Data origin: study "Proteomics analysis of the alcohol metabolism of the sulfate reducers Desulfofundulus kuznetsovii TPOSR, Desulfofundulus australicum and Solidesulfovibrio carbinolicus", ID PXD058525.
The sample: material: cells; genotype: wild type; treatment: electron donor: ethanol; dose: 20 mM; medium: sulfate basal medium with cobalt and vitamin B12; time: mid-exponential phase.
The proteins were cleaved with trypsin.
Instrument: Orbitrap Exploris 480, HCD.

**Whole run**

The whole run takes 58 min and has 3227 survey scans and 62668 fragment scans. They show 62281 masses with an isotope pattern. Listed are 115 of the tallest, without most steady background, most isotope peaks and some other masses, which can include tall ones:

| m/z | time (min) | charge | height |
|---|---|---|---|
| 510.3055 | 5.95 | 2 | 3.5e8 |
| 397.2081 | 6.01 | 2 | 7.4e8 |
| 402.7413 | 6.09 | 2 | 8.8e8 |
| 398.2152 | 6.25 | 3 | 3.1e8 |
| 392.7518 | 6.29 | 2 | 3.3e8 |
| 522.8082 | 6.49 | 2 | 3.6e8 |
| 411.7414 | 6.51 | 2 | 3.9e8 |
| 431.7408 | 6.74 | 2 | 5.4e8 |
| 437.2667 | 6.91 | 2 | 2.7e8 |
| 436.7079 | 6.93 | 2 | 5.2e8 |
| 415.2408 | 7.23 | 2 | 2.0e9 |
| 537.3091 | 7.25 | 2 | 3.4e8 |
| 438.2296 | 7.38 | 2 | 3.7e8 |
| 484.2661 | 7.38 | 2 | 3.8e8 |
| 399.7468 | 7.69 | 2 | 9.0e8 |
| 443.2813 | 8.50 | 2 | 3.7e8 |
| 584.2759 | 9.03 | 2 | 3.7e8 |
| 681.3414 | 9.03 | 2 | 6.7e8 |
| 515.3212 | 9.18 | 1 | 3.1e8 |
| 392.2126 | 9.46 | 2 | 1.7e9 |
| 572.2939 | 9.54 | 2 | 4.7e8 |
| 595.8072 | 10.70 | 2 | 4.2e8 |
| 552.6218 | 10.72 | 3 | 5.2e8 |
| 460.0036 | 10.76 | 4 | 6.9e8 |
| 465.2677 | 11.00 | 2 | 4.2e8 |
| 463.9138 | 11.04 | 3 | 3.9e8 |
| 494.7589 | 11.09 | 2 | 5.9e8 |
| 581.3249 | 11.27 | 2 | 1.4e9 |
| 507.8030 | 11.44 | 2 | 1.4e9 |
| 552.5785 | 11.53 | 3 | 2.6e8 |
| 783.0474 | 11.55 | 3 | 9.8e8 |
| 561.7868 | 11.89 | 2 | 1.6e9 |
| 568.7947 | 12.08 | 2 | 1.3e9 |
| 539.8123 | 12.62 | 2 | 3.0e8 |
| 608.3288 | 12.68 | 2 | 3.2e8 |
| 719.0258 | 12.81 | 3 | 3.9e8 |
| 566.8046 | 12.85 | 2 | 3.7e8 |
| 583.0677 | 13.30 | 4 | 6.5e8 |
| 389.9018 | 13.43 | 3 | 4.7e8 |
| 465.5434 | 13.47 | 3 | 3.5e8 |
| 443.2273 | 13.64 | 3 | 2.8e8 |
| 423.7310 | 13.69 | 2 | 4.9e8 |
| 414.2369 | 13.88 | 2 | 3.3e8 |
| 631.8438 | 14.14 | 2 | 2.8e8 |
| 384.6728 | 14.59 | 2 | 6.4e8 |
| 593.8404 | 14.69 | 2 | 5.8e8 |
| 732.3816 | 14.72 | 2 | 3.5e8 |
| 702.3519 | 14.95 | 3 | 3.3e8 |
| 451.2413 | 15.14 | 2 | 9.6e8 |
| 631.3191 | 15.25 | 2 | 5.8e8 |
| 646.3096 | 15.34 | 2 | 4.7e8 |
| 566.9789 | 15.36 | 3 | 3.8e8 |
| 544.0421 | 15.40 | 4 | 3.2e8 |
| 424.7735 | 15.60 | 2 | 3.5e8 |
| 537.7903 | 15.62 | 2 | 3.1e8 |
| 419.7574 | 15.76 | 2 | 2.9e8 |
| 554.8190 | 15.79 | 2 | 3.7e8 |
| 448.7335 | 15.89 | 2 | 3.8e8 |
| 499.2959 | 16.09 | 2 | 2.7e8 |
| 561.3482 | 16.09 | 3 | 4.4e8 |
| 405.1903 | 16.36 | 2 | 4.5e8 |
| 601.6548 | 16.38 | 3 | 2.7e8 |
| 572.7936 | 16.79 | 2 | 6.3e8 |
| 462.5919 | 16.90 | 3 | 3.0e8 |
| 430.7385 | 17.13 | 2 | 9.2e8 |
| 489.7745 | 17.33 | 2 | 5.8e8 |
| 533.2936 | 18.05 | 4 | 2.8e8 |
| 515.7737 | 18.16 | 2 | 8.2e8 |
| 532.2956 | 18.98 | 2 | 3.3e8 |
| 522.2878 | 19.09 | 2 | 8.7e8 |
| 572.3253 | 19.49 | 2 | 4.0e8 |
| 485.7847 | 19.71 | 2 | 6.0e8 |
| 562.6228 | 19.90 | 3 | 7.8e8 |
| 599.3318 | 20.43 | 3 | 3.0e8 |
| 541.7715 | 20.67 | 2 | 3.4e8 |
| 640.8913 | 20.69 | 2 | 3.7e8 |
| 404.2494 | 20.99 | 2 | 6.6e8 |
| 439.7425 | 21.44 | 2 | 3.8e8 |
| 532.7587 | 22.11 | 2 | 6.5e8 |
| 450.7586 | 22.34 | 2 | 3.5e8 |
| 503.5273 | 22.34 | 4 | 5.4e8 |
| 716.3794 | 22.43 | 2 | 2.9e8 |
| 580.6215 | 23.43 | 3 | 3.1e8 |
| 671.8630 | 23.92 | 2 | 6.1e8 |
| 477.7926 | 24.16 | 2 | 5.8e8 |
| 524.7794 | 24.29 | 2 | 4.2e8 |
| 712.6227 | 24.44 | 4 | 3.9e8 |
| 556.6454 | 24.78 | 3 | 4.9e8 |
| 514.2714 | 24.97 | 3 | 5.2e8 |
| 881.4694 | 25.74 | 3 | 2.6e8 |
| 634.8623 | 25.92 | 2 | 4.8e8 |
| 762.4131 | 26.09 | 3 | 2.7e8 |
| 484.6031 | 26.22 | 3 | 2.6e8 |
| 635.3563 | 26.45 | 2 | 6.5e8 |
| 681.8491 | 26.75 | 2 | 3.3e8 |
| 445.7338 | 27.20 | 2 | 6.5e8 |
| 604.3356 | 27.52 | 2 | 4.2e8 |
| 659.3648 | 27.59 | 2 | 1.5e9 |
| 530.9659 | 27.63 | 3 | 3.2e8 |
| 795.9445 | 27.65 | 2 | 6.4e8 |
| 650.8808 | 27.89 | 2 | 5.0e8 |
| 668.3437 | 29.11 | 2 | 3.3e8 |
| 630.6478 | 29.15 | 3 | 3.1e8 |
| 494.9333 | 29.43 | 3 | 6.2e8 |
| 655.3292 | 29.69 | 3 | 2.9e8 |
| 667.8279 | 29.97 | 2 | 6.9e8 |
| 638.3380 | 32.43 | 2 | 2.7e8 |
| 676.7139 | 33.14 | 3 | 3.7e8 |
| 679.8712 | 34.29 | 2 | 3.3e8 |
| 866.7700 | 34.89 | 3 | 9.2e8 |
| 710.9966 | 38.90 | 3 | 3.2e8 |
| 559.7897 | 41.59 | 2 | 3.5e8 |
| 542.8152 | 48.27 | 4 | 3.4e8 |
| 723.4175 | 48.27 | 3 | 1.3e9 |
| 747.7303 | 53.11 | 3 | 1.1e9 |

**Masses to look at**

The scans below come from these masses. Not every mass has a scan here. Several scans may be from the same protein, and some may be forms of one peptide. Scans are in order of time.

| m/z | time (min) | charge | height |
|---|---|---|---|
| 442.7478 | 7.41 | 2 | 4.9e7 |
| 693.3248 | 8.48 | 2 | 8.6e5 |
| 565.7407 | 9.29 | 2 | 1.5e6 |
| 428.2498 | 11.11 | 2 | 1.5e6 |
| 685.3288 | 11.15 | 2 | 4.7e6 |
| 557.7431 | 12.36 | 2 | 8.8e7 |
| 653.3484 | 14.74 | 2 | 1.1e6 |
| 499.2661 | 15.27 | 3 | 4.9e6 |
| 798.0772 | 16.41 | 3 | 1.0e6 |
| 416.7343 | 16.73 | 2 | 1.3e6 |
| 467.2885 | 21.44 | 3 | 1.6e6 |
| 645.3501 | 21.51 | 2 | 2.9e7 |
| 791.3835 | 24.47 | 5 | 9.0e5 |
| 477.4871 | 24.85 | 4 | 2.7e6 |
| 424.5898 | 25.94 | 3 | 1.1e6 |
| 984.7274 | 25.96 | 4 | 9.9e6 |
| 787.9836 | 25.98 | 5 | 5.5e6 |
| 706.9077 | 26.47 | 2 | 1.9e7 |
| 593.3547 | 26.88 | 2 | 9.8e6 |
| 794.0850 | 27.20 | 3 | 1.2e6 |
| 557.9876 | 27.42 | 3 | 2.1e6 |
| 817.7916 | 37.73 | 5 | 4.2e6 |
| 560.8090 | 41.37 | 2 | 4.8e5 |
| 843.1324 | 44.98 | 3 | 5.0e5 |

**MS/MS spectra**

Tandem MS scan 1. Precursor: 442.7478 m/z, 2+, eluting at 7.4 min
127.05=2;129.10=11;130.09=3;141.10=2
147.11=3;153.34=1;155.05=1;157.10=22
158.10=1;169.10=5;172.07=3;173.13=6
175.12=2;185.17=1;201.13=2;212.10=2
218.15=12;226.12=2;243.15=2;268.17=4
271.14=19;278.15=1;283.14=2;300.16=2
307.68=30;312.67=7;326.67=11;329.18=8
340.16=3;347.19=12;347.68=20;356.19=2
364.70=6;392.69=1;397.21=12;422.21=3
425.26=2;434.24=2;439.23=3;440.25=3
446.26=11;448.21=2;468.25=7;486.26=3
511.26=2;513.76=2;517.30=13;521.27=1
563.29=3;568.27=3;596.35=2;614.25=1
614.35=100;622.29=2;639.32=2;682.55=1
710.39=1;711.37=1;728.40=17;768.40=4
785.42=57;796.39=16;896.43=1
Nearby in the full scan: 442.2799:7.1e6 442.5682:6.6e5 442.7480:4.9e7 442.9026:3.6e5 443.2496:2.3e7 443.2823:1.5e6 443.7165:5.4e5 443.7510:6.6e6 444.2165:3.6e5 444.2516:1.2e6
Proposed peptides:
- VGNPAVEAK, probability 0.99
What each peak is: y6 = 614.35, y8 = 785.42, y6 2+ = 307.68, b2 = 157.10, b3 = 271.14, y7 = 728.40, y5 = 517.30, y2 = 218.15, y3 = 347.19, int PAVE = 397.21, y4 = 446.26, a2 = 129.10, y3-H2O = 329.18, int PAVEA = 468.25, y7 2+ = 364.70, int PA = 169.10, int PAV = 268.17, y8-NH3 = 768.40, b5 = 439.23, int GN = 172.07, y1 = 147.11, b5-NH3 = 422.21, int GNPA = 340.16, y1-NH3 = 130.09, precursor-NH3 2+ = 434.24, int NP = 212.10, a3 = 243.15, y7-NH3 2+ = 356.19, int NPA = 283.14, int AVE = 300.16, y6-H2O = 596.35, int PA-CO = 141.10, y2-NH3 = 201.13, b6-NH3 = 521.27, y7-NH3 = 711.37, y7-H2O = 710.39

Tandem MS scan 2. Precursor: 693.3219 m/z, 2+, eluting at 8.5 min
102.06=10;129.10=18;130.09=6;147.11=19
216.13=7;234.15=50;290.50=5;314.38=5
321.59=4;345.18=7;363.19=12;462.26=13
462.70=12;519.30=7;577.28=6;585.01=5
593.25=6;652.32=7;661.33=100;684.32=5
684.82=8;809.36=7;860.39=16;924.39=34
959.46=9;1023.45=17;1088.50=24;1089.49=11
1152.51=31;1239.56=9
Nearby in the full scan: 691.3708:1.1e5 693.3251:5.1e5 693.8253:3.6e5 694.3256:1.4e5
Proposed peptides:
- VRAM[+15.9949]YGDDVESK, probability 0.90
What each peak is: precursor-CH4SO 2+ = 661.33, y2 = 234.15, b8 = 924.39, b10 = 1152.51, b10-CH4SO = 1088.50, y1 = 147.11, y1-H2O = 129.10, b9 = 1023.45, b8-CH4SO = 860.39, y4 = 462.26, y3 = 363.19, b8 2+ = 462.70, imm. E = 102.06, b9-CH4SO = 959.46, precursor-NH3 2+ = 684.82, b7 = 809.36, y2-H2O = 216.13, y3-H2O = 345.18, y5 = 577.28, y1-NH3 = 130.09, precursor-H2O 2+ = 684.32

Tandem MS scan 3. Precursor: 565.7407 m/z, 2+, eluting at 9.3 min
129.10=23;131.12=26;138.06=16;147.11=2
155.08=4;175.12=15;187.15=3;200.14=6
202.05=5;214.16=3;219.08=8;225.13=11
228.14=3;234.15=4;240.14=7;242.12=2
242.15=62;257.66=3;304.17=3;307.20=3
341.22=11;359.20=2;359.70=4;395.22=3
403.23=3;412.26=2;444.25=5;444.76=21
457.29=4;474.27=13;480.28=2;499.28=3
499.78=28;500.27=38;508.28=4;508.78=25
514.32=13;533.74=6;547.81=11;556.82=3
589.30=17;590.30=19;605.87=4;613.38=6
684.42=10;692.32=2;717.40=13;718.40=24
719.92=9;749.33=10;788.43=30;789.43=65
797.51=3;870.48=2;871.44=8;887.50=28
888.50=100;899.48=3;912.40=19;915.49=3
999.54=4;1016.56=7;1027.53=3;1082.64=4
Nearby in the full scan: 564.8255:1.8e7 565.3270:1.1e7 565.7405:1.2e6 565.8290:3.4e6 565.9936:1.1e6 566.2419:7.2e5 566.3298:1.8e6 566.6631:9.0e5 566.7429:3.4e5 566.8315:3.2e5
Proposed peptides:
- AM[+15.9949]YGDDVESK, probability 0.90
What each peak is: y1-H2O = 129.10, y8 = 912.40, y7 = 749.33, b2 = 219.08, precursor-CH4SO 2+ = 533.74, y4-H2O = 444.25, y2 = 234.15, b2-CH4SO = 155.08, y1 = 147.11, y6 = 692.32
Looks chimeric with: IQVAKDAVER (2+, m/z 564.82): y1 = 175.12, b2 = 242.15, y2 = 304.17, b3 = 341.22, y3 = 403.23, b4 = 412.26, y4 = 474.27, y5 = 589.30, y6 = 717.40, y7 = 788.43, y8 = 887.50

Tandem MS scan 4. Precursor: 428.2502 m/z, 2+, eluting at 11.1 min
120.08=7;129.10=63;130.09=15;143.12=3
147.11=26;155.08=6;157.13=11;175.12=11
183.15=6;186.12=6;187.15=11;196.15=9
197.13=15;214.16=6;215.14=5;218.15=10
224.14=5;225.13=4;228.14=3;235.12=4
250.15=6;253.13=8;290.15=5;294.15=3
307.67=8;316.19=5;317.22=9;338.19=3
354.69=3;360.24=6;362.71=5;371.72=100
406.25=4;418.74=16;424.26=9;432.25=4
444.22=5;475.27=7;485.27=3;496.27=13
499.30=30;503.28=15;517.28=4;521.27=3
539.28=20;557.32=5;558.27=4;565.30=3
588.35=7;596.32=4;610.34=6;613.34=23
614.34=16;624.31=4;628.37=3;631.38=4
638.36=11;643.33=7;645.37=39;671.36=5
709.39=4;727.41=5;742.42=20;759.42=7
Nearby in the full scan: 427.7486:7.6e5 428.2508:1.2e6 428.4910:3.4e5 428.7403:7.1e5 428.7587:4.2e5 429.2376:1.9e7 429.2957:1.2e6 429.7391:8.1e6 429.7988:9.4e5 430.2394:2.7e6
Proposed peptides:
- [-17.0265]-QLKADVAK, probability 0.90
What each peak is: y1-H2O = 129.10, y1 = 147.11, b5 = 539.28, y5 = 503.28, a2 = 197.13, y1-NH3 = 130.09, b6 = 638.36, y2 = 218.15, b4 = 424.26, y3 = 317.22, y6 2+ = 316.19, y6 = 631.38, b4-H2O = 406.25, b2 = 225.13, y4 = 432.25, b7 = 709.39, y5-H2O = 485.27, b5-H2O = 521.27

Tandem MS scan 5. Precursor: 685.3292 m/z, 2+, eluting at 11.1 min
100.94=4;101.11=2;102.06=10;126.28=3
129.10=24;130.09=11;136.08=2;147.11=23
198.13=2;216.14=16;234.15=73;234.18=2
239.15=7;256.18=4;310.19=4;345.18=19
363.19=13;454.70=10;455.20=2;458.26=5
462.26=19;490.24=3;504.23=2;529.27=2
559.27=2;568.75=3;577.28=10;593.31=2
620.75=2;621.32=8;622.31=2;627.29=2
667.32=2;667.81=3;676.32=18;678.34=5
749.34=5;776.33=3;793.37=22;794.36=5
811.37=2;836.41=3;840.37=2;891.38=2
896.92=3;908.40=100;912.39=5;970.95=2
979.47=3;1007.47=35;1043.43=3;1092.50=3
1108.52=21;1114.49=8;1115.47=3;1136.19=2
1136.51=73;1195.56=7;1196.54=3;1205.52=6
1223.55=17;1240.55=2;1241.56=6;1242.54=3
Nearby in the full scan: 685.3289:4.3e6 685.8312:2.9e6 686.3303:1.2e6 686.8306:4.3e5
Compared with scan 2, this peptide measures about 15.99 Da lighter. The peaks in common include that scan's y1, y2, y3, y4 and y5. Shifted by that mass, divided by the ion's charge: scan 2's b7 to 793.37, b8 to 908.40, b8 2+ to 454.70, b9 to 1007.47, b10 to 1136.51.
Proposed peptides:
- VRAMYGDDVESK, probability 0.99
What each peak is: b8 = 908.40, y2 = 234.15, b10 = 1136.51, b9 = 1007.47, y1-H2O = 129.10, y1 = 147.11, b7 = 793.37, a10 = 1108.52, y4 = 462.26, y3-H2O = 345.18, precursor-H2O 2+ = 676.32, b11 = 1223.55, y2-H2O = 216.14, y3 = 363.19, y1-NH3 = 130.09, y5 = 577.28, b8 2+ = 454.70, imm. E = 102.06, y10 = 1114.49, b5 = 621.32, a11 = 1195.56, b2-NH3 = 239.15, b11-H2O = 1205.52, y7 = 749.34, b4 = 458.26, b6 = 678.34, y8 = 912.39, b2 = 256.18, b3-NH3 = 310.19, y9 = 1043.43, a9 = 979.47, b10 2+ = 568.75, b7-NH3 = 776.33, b9 2+ = 504.23, b8-NH3 = 891.38, y11-NH3 2+ = 627.29, y5-H2O = 559.27, imm. K = 101.11, imm. Y = 136.08

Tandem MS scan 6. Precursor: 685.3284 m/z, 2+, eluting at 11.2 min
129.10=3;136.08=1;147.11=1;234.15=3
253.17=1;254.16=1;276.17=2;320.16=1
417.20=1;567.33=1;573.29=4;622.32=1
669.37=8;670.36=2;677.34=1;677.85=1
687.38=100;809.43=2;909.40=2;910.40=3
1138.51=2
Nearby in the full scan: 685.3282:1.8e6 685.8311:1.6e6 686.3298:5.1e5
Proposed peptides:
- VRAMYGDDVESK, probability 0.60
What each peak is: y1-H2O = 129.10, y2 = 234.15, y1 = 147.11, imm. Y = 136.08

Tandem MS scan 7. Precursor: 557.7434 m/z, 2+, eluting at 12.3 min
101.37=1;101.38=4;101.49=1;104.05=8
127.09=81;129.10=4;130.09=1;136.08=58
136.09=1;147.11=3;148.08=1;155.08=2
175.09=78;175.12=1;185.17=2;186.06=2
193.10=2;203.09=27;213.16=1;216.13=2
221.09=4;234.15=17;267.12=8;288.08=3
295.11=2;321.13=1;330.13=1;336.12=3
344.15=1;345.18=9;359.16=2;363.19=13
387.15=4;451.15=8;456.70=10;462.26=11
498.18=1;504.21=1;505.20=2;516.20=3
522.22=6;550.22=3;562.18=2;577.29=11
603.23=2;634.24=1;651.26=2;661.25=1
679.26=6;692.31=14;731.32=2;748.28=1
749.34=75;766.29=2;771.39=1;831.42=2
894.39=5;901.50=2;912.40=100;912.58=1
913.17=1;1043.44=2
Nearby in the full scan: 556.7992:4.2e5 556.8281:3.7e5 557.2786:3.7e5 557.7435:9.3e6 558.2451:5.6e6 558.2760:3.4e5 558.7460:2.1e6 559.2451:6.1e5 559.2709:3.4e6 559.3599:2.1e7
Compared with scan 3, the neutral mass is about 15.99 Da lighter. Shared peaks include scan 3's y1, y2, y6, y7 and y8. Moved by the same mass: that scan's b2 to 203.09.
Proposed peptides:
- AMYGDDVESK, probability 0.99
What each peak is: y8 = 912.40, a2 = 175.09, y7 = 749.34, imm. Y = 136.08, b2 = 203.09, y2 = 234.15, y6 = 692.31, y3 = 363.19, y5 = 577.29, y4 = 462.26, y8 2+ = 456.70, y3-H2O = 345.18, int MY-CO = 267.12, imm. M = 104.05, int YGDD = 451.15, y9 2+ = 522.22, y8-H2O = 894.39, int YG = 221.09, y1-H2O = 129.10, int GDDV = 387.15, int GDD = 288.08, int YGD = 336.12, y1 = 147.11, int YG-CO = 193.10, y9 = 1043.44, y2-H2O = 216.13, int MY = 295.11, int DVE = 344.15, y1-NH3 = 130.09, int DDV = 330.13

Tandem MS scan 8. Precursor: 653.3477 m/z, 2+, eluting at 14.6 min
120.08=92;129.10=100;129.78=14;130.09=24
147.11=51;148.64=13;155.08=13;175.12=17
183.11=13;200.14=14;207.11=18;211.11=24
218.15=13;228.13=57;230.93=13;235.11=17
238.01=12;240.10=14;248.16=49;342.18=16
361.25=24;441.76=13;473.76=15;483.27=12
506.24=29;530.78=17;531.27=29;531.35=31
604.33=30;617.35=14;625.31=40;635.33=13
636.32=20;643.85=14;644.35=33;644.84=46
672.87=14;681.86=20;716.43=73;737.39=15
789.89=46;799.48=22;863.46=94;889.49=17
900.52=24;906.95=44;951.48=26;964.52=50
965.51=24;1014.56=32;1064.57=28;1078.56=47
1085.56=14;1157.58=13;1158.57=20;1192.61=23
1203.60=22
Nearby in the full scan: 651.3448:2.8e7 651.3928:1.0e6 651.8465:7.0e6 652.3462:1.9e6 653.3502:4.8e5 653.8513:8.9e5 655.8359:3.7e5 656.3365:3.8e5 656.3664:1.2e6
Proposed peptides:
- INNTM[+15.9949]GQGLLTK, probability 0.99
What each peak is: y1-H2O = 129.10, y7 = 716.43, b2 = 228.13, y1 = 147.11, y9 = 964.52, y2 = 248.16, y10 = 1078.56, precursor-NH3 2+ = 644.84, precursor-H2O 2+ = 644.35, y5 = 531.35, y10-NH3 2+ = 531.27, y1-NH3 = 130.09, b2-NH3 = 211.11, y3 = 361.25, y9-CH4SO = 900.52, y11 = 1192.61, y8-CH4SO = 799.48, y10-H2O 2+ = 530.78, b3 = 342.18, y9-H2O 2+ = 473.76, a2 = 200.14

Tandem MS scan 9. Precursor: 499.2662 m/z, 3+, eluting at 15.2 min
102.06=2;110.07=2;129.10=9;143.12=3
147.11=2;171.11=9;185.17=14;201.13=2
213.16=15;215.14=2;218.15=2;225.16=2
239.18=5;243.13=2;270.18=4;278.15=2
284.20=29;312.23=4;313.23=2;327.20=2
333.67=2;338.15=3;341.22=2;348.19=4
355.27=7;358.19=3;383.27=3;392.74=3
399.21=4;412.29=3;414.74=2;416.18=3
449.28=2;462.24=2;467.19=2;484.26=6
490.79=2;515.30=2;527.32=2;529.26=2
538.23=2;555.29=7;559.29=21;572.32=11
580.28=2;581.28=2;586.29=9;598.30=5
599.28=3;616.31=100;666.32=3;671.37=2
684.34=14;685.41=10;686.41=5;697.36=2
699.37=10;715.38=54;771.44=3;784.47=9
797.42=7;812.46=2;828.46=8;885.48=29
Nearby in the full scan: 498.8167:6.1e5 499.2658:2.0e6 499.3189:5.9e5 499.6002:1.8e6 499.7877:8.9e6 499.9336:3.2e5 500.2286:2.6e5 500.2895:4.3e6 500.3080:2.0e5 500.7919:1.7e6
Proposed peptides:
- GDKDLGIIEAHEAK, probability 0.99
What each peak is: y6 = 684.34, b7 = 699.37, y1-H2O = 129.10, b6 = 586.29, y5 = 555.29, y7 = 797.42, y4 = 484.26, y7 2+ = 399.21, y6-H2O = 666.32, b4 = 416.18, imm. E = 102.06, y1 = 147.11, y2 = 218.15, b5 = 529.26, y6-H2O 2+ = 333.67, imm. H = 110.07, y5 2+ = 278.15, y2-NH3 = 201.13, b8 = 812.46, a7 = 671.37

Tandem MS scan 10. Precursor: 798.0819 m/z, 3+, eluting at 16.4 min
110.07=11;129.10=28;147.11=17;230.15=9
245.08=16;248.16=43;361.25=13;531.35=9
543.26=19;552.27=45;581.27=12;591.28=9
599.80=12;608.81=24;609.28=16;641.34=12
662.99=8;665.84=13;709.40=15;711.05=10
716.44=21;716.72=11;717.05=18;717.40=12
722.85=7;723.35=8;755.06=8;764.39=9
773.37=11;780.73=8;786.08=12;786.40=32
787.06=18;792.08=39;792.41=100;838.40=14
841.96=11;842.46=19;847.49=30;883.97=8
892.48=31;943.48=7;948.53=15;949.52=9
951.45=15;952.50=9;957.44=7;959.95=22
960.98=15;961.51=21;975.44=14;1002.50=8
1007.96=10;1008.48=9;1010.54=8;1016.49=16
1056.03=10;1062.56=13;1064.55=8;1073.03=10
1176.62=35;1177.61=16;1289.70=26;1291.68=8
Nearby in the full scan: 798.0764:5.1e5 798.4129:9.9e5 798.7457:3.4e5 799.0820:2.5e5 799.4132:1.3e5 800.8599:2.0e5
Against scan 8, the neutral mass is about 1086.54 Da heavier. The peaks in common include scan 8's y1, y2, y3, y5 and y7.
Proposed peptides:
- EDLNHTGAHKINNTMGQGLLTK, probability 0.99
What each peak is: precursor-NH3 3+ = 792.41, b10 2+ = 552.27, y2 = 248.16, precursor-H2O 3+ = 792.08, y11 = 1176.62, y17 2+ = 892.48, y8 = 847.49, y1-H2O = 129.10, y12 = 1289.70, b11 2+ = 608.81, b18 2+ = 959.95, y7 = 716.44, b10-H2O 2+ = 543.26, y16 2+ isotope = 842.46, y20 3+ isotope = 717.05, y1 = 147.11, b19 2+ = 1016.49, b5 = 609.28, b2 = 245.08, y13 2+ = 709.40, b18-NH3 2+ = 951.45, y9 = 948.53, b9 = 975.44, b12 2+ = 665.84, y3 = 361.25, y10 = 1062.56, b11-H2O 2+ = 599.80, a5 = 581.27, b14 2+ = 773.37, y16 2+ = 841.96, imm. H = 110.07, y20 3+ = 716.72, b19-NH3 2+ = 1007.96, b20 2+ = 1073.03, y18-NH3 2+ = 952.50, y2-H2O = 230.15, y5 = 531.35, y17-NH3 2+ = 883.97, b13 2+ isotope = 723.35, b13 2+ = 722.85, b9-H2O = 957.44

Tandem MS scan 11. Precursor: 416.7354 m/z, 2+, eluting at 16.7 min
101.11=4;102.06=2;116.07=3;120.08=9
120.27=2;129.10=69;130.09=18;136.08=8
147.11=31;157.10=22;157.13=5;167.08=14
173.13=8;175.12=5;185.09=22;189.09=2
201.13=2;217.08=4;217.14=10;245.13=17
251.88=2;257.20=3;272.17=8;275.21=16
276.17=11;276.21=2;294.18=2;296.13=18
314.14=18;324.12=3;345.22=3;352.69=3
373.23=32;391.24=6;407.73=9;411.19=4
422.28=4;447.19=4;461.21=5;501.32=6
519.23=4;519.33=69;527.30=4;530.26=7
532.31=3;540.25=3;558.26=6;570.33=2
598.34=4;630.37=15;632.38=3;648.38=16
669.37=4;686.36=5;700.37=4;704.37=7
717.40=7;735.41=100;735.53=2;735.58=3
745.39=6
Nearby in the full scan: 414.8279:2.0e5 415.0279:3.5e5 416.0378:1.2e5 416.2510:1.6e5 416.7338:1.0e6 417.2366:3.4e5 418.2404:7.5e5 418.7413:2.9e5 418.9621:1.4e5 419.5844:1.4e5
Proposed peptides:
- PSEPFKK, probability 0.99
What each peak is: y6 = 735.41, y4 = 519.33, y1-H2O = 129.10, int PFK = 373.23, y1 = 147.11, a2 = 157.10, b2 = 185.09, y1-NH3 = 130.09, b3-H2O = 296.13, b3 = 314.14, int PF = 245.13, y2 = 275.21, y5 = 648.38, y5-H2O = 630.37, b2-H2O = 167.08, int FK = 276.17, int PF-CO = 217.14, imm. F = 120.08, precursor-H2O 2+ = 407.73, a5 = 530.26, y6-H2O = 717.40, b5 = 558.26, y4-H2O = 501.32, int SEPF = 461.21, b6 = 686.36, y3 = 422.28, int SE = 217.08, b4 = 411.19, imm. K = 101.11, b5-H2O = 540.25, y2-H2O = 257.20, imm. E = 102.06, int SE-CO = 189.09

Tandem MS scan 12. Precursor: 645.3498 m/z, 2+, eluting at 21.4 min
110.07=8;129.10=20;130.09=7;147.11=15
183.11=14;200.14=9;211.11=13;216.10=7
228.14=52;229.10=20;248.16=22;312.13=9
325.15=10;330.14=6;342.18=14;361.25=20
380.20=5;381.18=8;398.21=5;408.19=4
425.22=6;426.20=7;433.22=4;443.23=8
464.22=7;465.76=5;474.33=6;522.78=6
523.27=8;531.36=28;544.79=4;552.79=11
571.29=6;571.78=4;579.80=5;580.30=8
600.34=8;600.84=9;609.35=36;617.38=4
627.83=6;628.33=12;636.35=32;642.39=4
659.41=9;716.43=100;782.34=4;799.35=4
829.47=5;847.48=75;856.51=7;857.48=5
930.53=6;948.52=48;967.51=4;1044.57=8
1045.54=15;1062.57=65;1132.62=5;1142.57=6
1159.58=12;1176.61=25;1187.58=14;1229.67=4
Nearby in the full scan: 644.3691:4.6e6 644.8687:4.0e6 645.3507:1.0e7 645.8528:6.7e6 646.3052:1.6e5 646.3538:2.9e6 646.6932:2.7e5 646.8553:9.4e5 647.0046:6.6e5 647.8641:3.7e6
Relative to scan 8, this peptide measures about 16.00 Da lighter. Shared peaks include that scan's b2, b3, y1, y2, y3, y5 and y7. Shifted by that mass: that scan's y9 to 948.52, y10 to 1062.57, y11 to 1176.61.
Proposed peptides:
- INNTMGQGLLTK, probability 0.99
What each peak is: y7 = 716.43, y8 = 847.48, y10 = 1062.57, b2 = 228.14, y9 = 948.52, y5 = 531.36, y11 = 1176.61, y2 = 248.16, y3 = 361.25, int NN = 229.10, y1-H2O = 129.10, y10-NH3 = 1045.54, y1 = 147.11, b3 = 342.18, b2-NH3 = 211.11, y11-NH3 = 1159.58, b3-NH3 = 325.15, y6 = 659.41, a2 = 200.14, y10-NH3 2+ = 523.27, b4 = 443.23, y11-NH3 2+ = 580.30, b4-NH3 = 426.20, int NT = 216.10, y1-NH3 = 130.09, y10-H2O 2+ = 522.78, b4-H2O = 425.22, y4 = 474.33, y9-H2O 2+ = 465.76, y8-H2O = 829.47, y11-H2O 2+ = 579.80, y6-NH3 = 642.39, b8-NH3 = 799.35

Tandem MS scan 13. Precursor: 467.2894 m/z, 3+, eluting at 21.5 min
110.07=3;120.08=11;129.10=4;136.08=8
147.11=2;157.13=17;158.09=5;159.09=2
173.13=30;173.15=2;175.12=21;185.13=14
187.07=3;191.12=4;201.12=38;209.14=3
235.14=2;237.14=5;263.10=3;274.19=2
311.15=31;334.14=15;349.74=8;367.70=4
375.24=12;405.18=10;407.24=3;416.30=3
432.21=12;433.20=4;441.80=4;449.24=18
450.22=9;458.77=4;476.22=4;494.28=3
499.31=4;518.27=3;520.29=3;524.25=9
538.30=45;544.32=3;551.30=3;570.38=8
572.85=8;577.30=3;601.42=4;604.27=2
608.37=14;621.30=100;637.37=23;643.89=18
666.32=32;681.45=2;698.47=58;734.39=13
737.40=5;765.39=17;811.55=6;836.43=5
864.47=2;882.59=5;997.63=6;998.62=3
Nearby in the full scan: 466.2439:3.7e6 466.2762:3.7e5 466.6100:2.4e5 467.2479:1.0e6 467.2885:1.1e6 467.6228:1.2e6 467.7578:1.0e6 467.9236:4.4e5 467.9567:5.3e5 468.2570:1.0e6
Proposed peptides:
- IAAFDALPGKLRK, probability 0.99
What each peak is: y6 = 698.47, y12 2+ = 643.89, a2 = 157.13, int AFD = 334.14, b2 = 185.13, y11 2+ = 608.37, imm. F = 120.08, int AAFD = 405.18, y10 2+ = 572.85, y6 2+ = 349.74, y9 = 997.63, y7 = 811.55, y8 = 882.59, y1-H2O = 129.10, y9 2+ = 499.31, y5 = 601.42, y8 2+ = 441.80, y3 = 416.30, b5 = 518.27, y1 = 147.11, y6-NH3 = 681.45
Looks chimeric with: HVGLSGDVVYTVR (3+, m/z 467.92): y1 = 175.12, b2 = 237.14, y2 = 274.19, y3 = 375.24, b4 = 407.24, b5 = 494.28, y4 = 538.30, b6 = 551.30, y5 = 637.37, b7 = 666.32, b8 = 765.39, b9 = 864.47

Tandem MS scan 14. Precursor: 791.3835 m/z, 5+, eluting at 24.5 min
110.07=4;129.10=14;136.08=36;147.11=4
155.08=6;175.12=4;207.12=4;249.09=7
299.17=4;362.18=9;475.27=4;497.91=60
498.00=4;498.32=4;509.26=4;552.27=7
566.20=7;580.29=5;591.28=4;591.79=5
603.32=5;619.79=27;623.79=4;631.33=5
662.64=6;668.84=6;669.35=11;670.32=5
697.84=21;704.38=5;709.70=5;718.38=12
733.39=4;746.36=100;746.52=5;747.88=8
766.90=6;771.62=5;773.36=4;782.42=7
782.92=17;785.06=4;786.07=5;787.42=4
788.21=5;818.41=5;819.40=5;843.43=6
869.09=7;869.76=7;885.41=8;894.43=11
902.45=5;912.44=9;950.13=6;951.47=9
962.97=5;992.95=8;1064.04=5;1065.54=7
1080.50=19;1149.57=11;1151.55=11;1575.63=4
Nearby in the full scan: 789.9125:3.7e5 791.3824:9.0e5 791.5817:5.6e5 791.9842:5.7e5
Proposed peptides:
- TM[+15.9949]LLQTSEGQIEPSHSVSAGLDYPGVGPEHAHYGASGR as its M+1 isotope, probability 0.90
What each peak is: y15 2+ = 746.36, y15 3+ = 497.91, imm. Y = 136.08, y12 2+ = 619.79, y14 2+ = 697.84, b22 2+ = 1149.57, b3 = 362.18, y17 2+ = 885.41, y26 3+ = 869.09, b2 = 249.09, y16 3+ = 552.27, int PG = 155.08, b18-NH3 2+ = 962.97, b6 = 704.38, y8 = 818.41, b8-H2O = 902.45, b5 = 603.32, y11 2+ isotope = 591.79, y1 = 175.12, y11 2+ = 591.28, imm. H = 110.07, b4 = 475.27

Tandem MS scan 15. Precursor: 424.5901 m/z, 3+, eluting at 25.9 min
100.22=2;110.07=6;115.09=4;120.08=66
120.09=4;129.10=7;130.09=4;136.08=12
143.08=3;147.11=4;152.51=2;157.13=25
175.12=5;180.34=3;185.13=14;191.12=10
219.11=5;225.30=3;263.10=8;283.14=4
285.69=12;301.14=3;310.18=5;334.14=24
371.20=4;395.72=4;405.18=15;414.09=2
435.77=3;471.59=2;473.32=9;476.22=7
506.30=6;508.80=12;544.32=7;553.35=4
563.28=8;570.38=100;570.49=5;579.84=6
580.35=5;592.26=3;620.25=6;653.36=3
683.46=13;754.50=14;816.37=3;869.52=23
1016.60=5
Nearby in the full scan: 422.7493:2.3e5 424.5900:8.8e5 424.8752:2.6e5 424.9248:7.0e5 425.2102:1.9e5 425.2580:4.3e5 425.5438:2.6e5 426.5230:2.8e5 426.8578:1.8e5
Compared with scan 13, this peptide measures about 128.10 Da lighter. Recurring here: that scan's b2. Moved by the same mass, divided by the ion's charge: scan 13's y5 to 473.32 (y4 here), y6 to 570.38 (y5 here), y6 2+ to 285.69 (y5 2+ here), y7 to 683.46 (y6 here), y8 to 754.50 (y7 here).
Proposed peptides:
- IAAFDALPGKLR, probability 0.99
What each peak is: y5 = 570.38, imm. F = 120.08, a2 = 157.13, int AFD = 334.14, y8 = 869.52, int AAFD = 405.18, b2 = 185.13, y7 = 754.50, y6 = 683.46, y9 2+ = 508.80, y5 2+ = 285.69, int AF-CO = 191.12, y4 = 473.32, int FD = 263.10, y10 2+ = 544.32, y11 2+ = 579.84, y9 = 1016.60, int AF = 219.11, y1 = 175.12, y5-NH3 = 553.35, int AA-CO = 115.09, int AA = 143.08

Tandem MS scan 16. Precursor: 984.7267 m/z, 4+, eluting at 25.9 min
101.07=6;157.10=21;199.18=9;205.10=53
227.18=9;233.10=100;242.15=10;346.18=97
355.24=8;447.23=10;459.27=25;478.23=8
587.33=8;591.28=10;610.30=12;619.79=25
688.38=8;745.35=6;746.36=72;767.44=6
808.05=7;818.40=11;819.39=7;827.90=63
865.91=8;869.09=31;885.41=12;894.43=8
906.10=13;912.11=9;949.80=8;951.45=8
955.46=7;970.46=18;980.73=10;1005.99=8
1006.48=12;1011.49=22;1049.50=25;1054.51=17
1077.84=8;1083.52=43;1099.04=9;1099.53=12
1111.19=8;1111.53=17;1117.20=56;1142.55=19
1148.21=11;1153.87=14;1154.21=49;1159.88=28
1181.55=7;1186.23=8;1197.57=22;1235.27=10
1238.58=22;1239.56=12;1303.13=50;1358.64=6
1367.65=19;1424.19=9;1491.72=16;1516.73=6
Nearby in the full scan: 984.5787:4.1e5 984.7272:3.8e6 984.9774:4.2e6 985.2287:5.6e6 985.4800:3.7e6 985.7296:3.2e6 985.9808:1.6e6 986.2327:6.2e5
Proposed peptides:
- TMLLQTSEGQIEPSHSVSAGLDYPGVGPEHAHYGASGR, probability 0.99
What each peak is: b2 = 233.10, b3 = 346.18, y15 2+ = 746.36, y16 2+ = 827.90, y33 3+ = 1117.20, a2 = 205.10, y26 2+ = 1303.13, y32 3+ = 1083.52, y26 3+ = 869.09, y34 3+ = 1159.88, y21 2+ = 1049.50, b4 = 459.27, y12 2+ = 619.79, y30 3+ = 1011.49, y35 3+ = 1197.57, y12 = 1238.58, int GV = 157.10, y27 2+ = 1367.65, y23 2+ = 1142.55, y19 2+ = 970.46, y31 3+ = 1054.51, y15 = 1491.72, y17 2+ = 885.41, y20 2+ isotope = 1006.48, y6 = 610.30, y8 = 818.40, y36 3+ = 1235.27, y11 2+ = 591.28, int LQ = 242.15, y5 = 447.23, int LL-CO = 199.18, y22 2+ = 1099.04, y28 2+ = 1424.19, y27 3+ = 912.11, int LL = 227.18, y20 2+ = 1005.99, b5 = 587.33, y9 2+ = 478.23, int LLQ = 355.24, b6 = 688.38, y28 3+ = 949.80, y9 = 955.46, y16-NH3 2+ = 819.39, y11 = 1181.55, y27-H2O 2+ = 1358.64, y30 2+ = 1516.73, imm. Q = 101.07

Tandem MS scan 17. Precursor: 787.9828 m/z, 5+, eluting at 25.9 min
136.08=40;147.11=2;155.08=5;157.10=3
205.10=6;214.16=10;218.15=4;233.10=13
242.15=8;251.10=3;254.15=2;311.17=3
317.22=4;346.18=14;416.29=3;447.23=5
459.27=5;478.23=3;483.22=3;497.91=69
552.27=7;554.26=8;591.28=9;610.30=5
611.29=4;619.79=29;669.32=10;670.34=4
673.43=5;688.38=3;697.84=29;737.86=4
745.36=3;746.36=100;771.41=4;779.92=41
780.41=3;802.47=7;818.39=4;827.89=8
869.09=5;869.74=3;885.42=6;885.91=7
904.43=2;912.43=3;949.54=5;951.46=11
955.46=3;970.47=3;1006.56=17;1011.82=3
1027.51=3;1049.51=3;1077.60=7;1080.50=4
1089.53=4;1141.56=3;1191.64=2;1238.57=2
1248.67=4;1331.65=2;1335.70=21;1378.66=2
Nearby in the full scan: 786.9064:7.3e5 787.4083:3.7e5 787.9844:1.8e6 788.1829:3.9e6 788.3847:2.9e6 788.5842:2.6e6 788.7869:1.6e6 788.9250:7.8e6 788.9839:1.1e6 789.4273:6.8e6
The same neutral mass as scan 16, in a different charge state and at about the same time. Shared peaks include that scan's y12, y12 2+, y15 2+, y16 2+, y17 2+, y19 2+, y21 2+ and y26 3+.
Proposed peptides:
- TMLLQTSEGQIEPSHSVSAGLDYPGVGPEHAHYGASGR, probability 0.99
What each peak is: y15 2+ = 746.36, y15 3+ = 497.91, imm. Y = 136.08, y12 2+ = 619.79, y14 2+ = 697.84, b3 = 346.18, b2 = 233.10, y13 2+ = 669.32, y11 2+ = 591.28, y16 2+ = 827.89, y16 3+ = 552.27, y17 2+ isotope = 885.91, a2 = 205.10, y17 2+ = 885.42, y5 = 447.23, y26 3+ = 869.09, b4 = 459.27, int PG = 155.08, y6 = 610.30, y8 = 818.39, y15-NH3 2+ = 737.86, b10 = 1089.53, b22 2+ = 1141.56, y9 2+ = 478.23, y9 = 955.46, int GV = 157.10, y21 2+ = 1049.51, b6 = 688.38, y19 2+ = 970.47, int PGVG = 311.17, b20 2+ = 1027.51, b12 = 1331.65, int PGV = 254.15, y12 = 1238.57
Looks chimeric with: QISGNAGFEGSIVVAK (2+, m/z 788.92): y1 = 147.11, y2 = 218.15, b2 = 242.15, y3 = 317.22, y4 = 416.29, y8 = 802.47, y9 = 949.54, y10 = 1006.56, y11 = 1077.60, y12 = 1191.64, y13 = 1248.67, y14 = 1335.70

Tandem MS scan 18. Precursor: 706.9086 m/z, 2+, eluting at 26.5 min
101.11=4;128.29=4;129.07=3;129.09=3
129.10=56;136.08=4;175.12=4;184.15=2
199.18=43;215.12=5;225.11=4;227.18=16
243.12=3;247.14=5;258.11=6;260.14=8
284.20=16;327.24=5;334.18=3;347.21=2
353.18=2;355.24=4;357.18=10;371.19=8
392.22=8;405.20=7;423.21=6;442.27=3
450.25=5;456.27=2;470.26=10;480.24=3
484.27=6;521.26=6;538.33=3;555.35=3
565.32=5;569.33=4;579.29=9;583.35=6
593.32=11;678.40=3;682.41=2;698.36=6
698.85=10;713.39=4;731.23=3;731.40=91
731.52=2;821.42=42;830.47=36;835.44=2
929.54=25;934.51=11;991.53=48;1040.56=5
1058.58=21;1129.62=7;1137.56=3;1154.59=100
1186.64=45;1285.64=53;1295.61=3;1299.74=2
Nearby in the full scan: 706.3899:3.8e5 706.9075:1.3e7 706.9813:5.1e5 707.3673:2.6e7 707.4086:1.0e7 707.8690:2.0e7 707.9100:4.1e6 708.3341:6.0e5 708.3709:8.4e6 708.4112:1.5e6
Proposed peptides:
- LLGAEVVPIESGTK, probability 0.99
What each peak is: y7 = 731.40, y1-H2O = 129.10, y12 = 1186.64, a2 = 199.18, y8 = 830.47, y9 = 929.54, y10 = 1058.58, b3 = 284.20, b2 = 227.18, int GAEV = 357.18, y4 = 392.22, int LGAE = 371.19, y11 = 1129.62, int GAE = 258.11, b6 = 583.35, y5 = 521.26, b5 = 484.27, a4 = 327.24, b4 = 355.24, imm. K = 101.11, y7-H2O = 713.39, int GA = 129.07, b7 = 682.41, y13 = 1299.74
Looks chimeric with: KMYGILEEQFR (2+, m/z 707.37): y1 = 175.12, b2 = 260.14, b3 = 423.21, y3 = 450.25, y4 = 579.29, b5 = 593.32, y6 = 821.42, y7 = 934.51, y8 = 991.53, y9 = 1154.59, y10 = 1285.64

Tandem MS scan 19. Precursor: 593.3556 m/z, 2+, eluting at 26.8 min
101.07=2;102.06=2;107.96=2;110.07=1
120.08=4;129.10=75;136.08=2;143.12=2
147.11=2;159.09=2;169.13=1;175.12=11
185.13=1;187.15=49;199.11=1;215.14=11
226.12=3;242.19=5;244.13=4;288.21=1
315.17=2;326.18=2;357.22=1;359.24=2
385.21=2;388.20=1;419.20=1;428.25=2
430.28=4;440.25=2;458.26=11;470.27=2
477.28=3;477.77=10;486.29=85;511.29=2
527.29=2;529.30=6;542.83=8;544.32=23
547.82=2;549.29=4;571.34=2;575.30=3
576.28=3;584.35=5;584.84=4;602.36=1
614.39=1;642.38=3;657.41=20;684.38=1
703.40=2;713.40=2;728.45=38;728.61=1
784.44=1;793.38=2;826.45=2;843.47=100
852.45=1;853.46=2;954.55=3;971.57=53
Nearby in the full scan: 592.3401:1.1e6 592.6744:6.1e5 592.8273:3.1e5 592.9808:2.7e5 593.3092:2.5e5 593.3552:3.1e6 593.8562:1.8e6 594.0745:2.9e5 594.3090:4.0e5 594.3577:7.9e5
Proposed peptides:
- TLKDAINAALR, probability 0.99
What each peak is: y8 = 843.47, y9 2+ = 486.29, y9 = 971.57, a2 = 187.15, y7 = 728.45, y5 = 544.32, y6 = 657.41, b2 = 215.14, y1 = 175.12, b4 = 458.26, y9-NH3 2+ = 477.77, y10 2+ = 542.83, b5 = 529.30, precursor-H2O 2+ = 584.35, int LK = 242.19, precursor-NH3 2+ = 584.84, y4 = 430.28, int KD = 244.13, y9-NH3 = 954.55, y9-H2O 2+ = 477.28, b6 = 642.38, y8-NH3 = 826.45, int LKDA = 428.25, y3 = 359.24, b4-H2O = 440.25, int KDA = 315.17, b5-H2O = 511.29, y2 = 288.21, int AI = 185.13, a6 = 614.39, int LKD = 357.22

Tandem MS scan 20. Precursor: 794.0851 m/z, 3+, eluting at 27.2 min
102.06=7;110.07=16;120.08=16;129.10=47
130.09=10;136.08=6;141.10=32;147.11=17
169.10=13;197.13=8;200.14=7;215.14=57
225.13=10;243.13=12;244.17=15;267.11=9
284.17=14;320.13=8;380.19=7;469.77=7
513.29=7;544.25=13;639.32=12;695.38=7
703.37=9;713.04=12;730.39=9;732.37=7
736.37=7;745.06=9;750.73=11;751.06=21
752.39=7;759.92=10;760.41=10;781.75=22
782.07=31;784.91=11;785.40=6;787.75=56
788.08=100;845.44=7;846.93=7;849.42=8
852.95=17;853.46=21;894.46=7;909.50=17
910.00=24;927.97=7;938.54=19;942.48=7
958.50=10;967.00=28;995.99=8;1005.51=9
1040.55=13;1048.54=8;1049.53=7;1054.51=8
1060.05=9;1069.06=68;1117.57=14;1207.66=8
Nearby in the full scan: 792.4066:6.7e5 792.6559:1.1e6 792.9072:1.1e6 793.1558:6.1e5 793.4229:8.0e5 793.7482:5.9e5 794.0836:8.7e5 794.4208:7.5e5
Proposed peptides:
- ELGFDLWLKREDLNHTGAHK as its M+1 isotope, probability 0.99
What each peak is: precursor-NH3 3+ = 788.08, y18 2+ = 1069.06, a2 = 215.14, precursor-H2O 3+ = 787.75, y1-H2O = 129.10, y16 2+ = 967.00, y15 2+ isotope = 910.00, y14 2+ isotope = 853.46, y15 2+ = 909.50, y1 = 147.11, y14 2+ = 852.95, imm. H = 110.07, imm. F = 120.08, y2 = 284.17, y17 2+ = 1040.55, b5-H2O = 544.25, y18 3+ = 713.04, y11 2+ = 639.32, b2 = 243.13, y13 2+ = 759.92, b2-H2O = 225.13, y16-NH3 2+ = 958.50, y1-NH3 = 130.09, y18-H2O 2+ = 1060.05, y12 2+ = 703.37, int GFD = 320.13, b18 2+ = 1048.54, y5 = 513.29, a1 = 102.06

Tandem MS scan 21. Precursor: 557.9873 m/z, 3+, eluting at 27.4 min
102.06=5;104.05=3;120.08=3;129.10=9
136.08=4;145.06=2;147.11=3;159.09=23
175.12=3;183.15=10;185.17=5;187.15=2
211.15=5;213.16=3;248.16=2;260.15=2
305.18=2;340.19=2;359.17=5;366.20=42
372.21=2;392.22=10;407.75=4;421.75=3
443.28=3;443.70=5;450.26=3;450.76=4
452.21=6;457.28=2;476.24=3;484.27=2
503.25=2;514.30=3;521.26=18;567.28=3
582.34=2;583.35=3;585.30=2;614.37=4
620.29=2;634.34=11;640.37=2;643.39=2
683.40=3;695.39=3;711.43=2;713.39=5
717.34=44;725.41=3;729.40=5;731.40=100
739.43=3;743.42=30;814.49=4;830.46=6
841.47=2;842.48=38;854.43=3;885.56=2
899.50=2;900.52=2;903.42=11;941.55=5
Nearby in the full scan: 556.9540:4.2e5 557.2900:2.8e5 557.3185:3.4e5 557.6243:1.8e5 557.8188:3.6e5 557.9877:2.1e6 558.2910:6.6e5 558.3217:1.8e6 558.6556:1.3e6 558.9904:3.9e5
Relative to scan 18, this peptide measures about 259.14 Da heavier. Recurring here: scan 18's y4, y5, y7 and y8. Moved by the same mass: that scan's b4 to 614.37 (b6 here), b5 to 743.42 (b7 here), b6 to 842.48 (b8 here), b7 to 941.55 (b9 here).
Proposed peptides:
- MKLLGAEVVPIESGTK, probability 0.99
What each peak is: y7 = 731.40, y7 2+ = 366.20, b8 = 842.48, b7 = 743.42, y5 = 521.26, y6 = 634.34, y4 = 392.22, int PI-CO = 183.15, y1-H2O = 129.10, y8 = 830.46, y7-H2O = 713.39, b9 = 941.55, int PI = 211.15, imm. E = 102.06, a8 = 814.49, b6 = 614.37, y1 = 147.11, imm. M = 104.05, b7-H2O = 725.41, b8 2+ = 421.75, int SG = 145.06, b7 2+ = 372.21, y5-H2O = 503.25, b2 = 260.15, int PIE = 340.19, y3 = 305.18, y2 = 248.16

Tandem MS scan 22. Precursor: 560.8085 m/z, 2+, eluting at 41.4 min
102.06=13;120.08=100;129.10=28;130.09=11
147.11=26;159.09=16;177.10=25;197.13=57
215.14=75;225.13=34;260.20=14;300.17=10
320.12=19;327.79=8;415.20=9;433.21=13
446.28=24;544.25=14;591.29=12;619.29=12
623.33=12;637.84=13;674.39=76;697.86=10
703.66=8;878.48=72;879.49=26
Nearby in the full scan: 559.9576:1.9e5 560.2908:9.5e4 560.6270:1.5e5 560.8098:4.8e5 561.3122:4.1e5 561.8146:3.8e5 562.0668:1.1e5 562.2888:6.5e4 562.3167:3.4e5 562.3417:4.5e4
Proposed peptides:
- ELGFDLWLK, probability 0.99
What each peak is: imm. F = 120.08, y5 = 674.39, a2 = 215.14, y7 = 878.48, b2-H2O = 225.13, y1-H2O = 129.10, y1 = 147.11, y3 = 446.28, int GFD = 320.12, imm. W = 159.09, y2 = 260.20, b5-H2O = 544.25, int LGFD = 433.21, a1 = 102.06, y1-NH3 = 130.09, int LW = 300.17, int DLW = 415.20

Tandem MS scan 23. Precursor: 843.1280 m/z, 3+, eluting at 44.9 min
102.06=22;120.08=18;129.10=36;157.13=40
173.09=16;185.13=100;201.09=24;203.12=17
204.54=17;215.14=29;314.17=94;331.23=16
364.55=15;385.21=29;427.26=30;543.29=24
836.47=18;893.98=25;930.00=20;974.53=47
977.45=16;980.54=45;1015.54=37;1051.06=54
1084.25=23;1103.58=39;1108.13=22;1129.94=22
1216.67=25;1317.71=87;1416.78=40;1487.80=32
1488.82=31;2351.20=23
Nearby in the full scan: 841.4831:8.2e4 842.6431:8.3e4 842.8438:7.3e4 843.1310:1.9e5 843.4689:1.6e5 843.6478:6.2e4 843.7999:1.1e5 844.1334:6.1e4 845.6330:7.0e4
Proposed peptides:
- LAELAATADALAVTLEGDANKASLAK, probability 0.99
What each peak is: b2 = 185.13, b3 = 314.17, y13 = 1317.71, y22 2+ = 1051.06, y10 = 974.53, y14 = 1416.78, a2 = 157.13, y11 = 1103.58, y21 2+ = 1015.54, y1-H2O = 129.10, y15 = 1487.80, b4 = 427.26, int AELA = 385.21, int TL = 215.14, y12 = 1216.67, y18 2+ = 893.98, int AE = 201.09, y11-H2O 2+ = 543.29, imm. E = 102.06, y17 2+ = 836.47, y3 = 331.23, int AT = 173.09

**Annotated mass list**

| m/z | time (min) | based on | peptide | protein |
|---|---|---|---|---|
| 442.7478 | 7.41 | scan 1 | VGNPAVEAK | Uncharacterized protein (A0A4P6HQT2) |
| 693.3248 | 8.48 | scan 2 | VRAM[+15.9949]YGDDVESK | Uncharacterized protein (A0A4P6HQT2) |
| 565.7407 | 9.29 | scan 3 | AM[+15.9949]YGDDVESK | Uncharacterized protein (A0A4P6HQT2) |
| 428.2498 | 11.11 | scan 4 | [-17.0265]-QLKADVAK | Uncharacterized protein (A0A4P6HQT2) |
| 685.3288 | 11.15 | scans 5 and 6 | VRAMYGDDVESK | Uncharacterized protein (A0A4P6HQT2) |
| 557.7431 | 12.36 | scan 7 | AMYGDDVESK | Uncharacterized protein (A0A4P6HQT2) |
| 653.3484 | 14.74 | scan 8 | INNTM[+15.9949]GQGLLTK | trpB |
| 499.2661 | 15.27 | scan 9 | GDKDLGIIEAHEAK | trpB |
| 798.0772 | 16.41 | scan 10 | EDLNHTGAHKINNTMGQGLLTK | trpB |
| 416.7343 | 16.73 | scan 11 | PSEPFKK | trpB |
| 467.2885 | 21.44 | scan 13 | IAAFDALPGKLRK | Uncharacterized protein (A0A4P6HQT2) |
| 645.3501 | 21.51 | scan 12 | INNTMGQGLLTK | trpB |
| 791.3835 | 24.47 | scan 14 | TM[+15.9949]LLQTSEGQIEPSHSVSAGLDYPGVGPEHAHYGASGR as its M+1 isotope | trpB |
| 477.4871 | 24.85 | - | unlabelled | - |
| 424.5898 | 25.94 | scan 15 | IAAFDALPGKLR | Uncharacterized protein (A0A4P6HQT2) |
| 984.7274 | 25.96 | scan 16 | TMLLQTSEGQIEPSHSVSAGLDYPGVGPEHAHYGASGR | trpB |
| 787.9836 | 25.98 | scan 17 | TMLLQTSEGQIEPSHSVSAGLDYPGVGPEHAHYGASGR | trpB |
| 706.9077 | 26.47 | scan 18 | LLGAEVVPIESGTK | trpB |
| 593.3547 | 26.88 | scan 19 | TLKDAINAALR | trpB |
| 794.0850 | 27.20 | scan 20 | ELGFDLWLKREDLNHTGAHK as its M+1 isotope | trpB |
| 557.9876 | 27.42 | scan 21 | MKLLGAEVVPIESGTK | trpB |
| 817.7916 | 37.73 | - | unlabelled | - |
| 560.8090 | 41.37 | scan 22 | ELGFDLWLK | trpB |
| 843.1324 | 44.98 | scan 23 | LAELAATADALAVTLEGDANKASLAK | Uncharacterized protein (A0A4P6HQT2) |

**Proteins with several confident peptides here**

- Scans 1, 2, 3, 4, 5, 7, 13, 15 and 23: 7 peptides of Uncharacterized protein (C3Y92_18260, A0A4P6HQT2, Solidesulfovibrio carbinolicus). These scans cover residues 8-28, 80-92, 99-124 and 131-138 of its 138 residues. Scan 6 may belong here too.
- Scans 8, 9, 10, 11, 12, 14, 16, 17, 18, 19, 20, 21 and 22: 10 peptides of Tryptophan synthase beta chain (trpB, A0A4P6HQK3, Solidesulfovibrio carbinolicus). These scans cover residues 37-43, 68-99, 149-175, 284-321 and 379-392 of its 397 residues.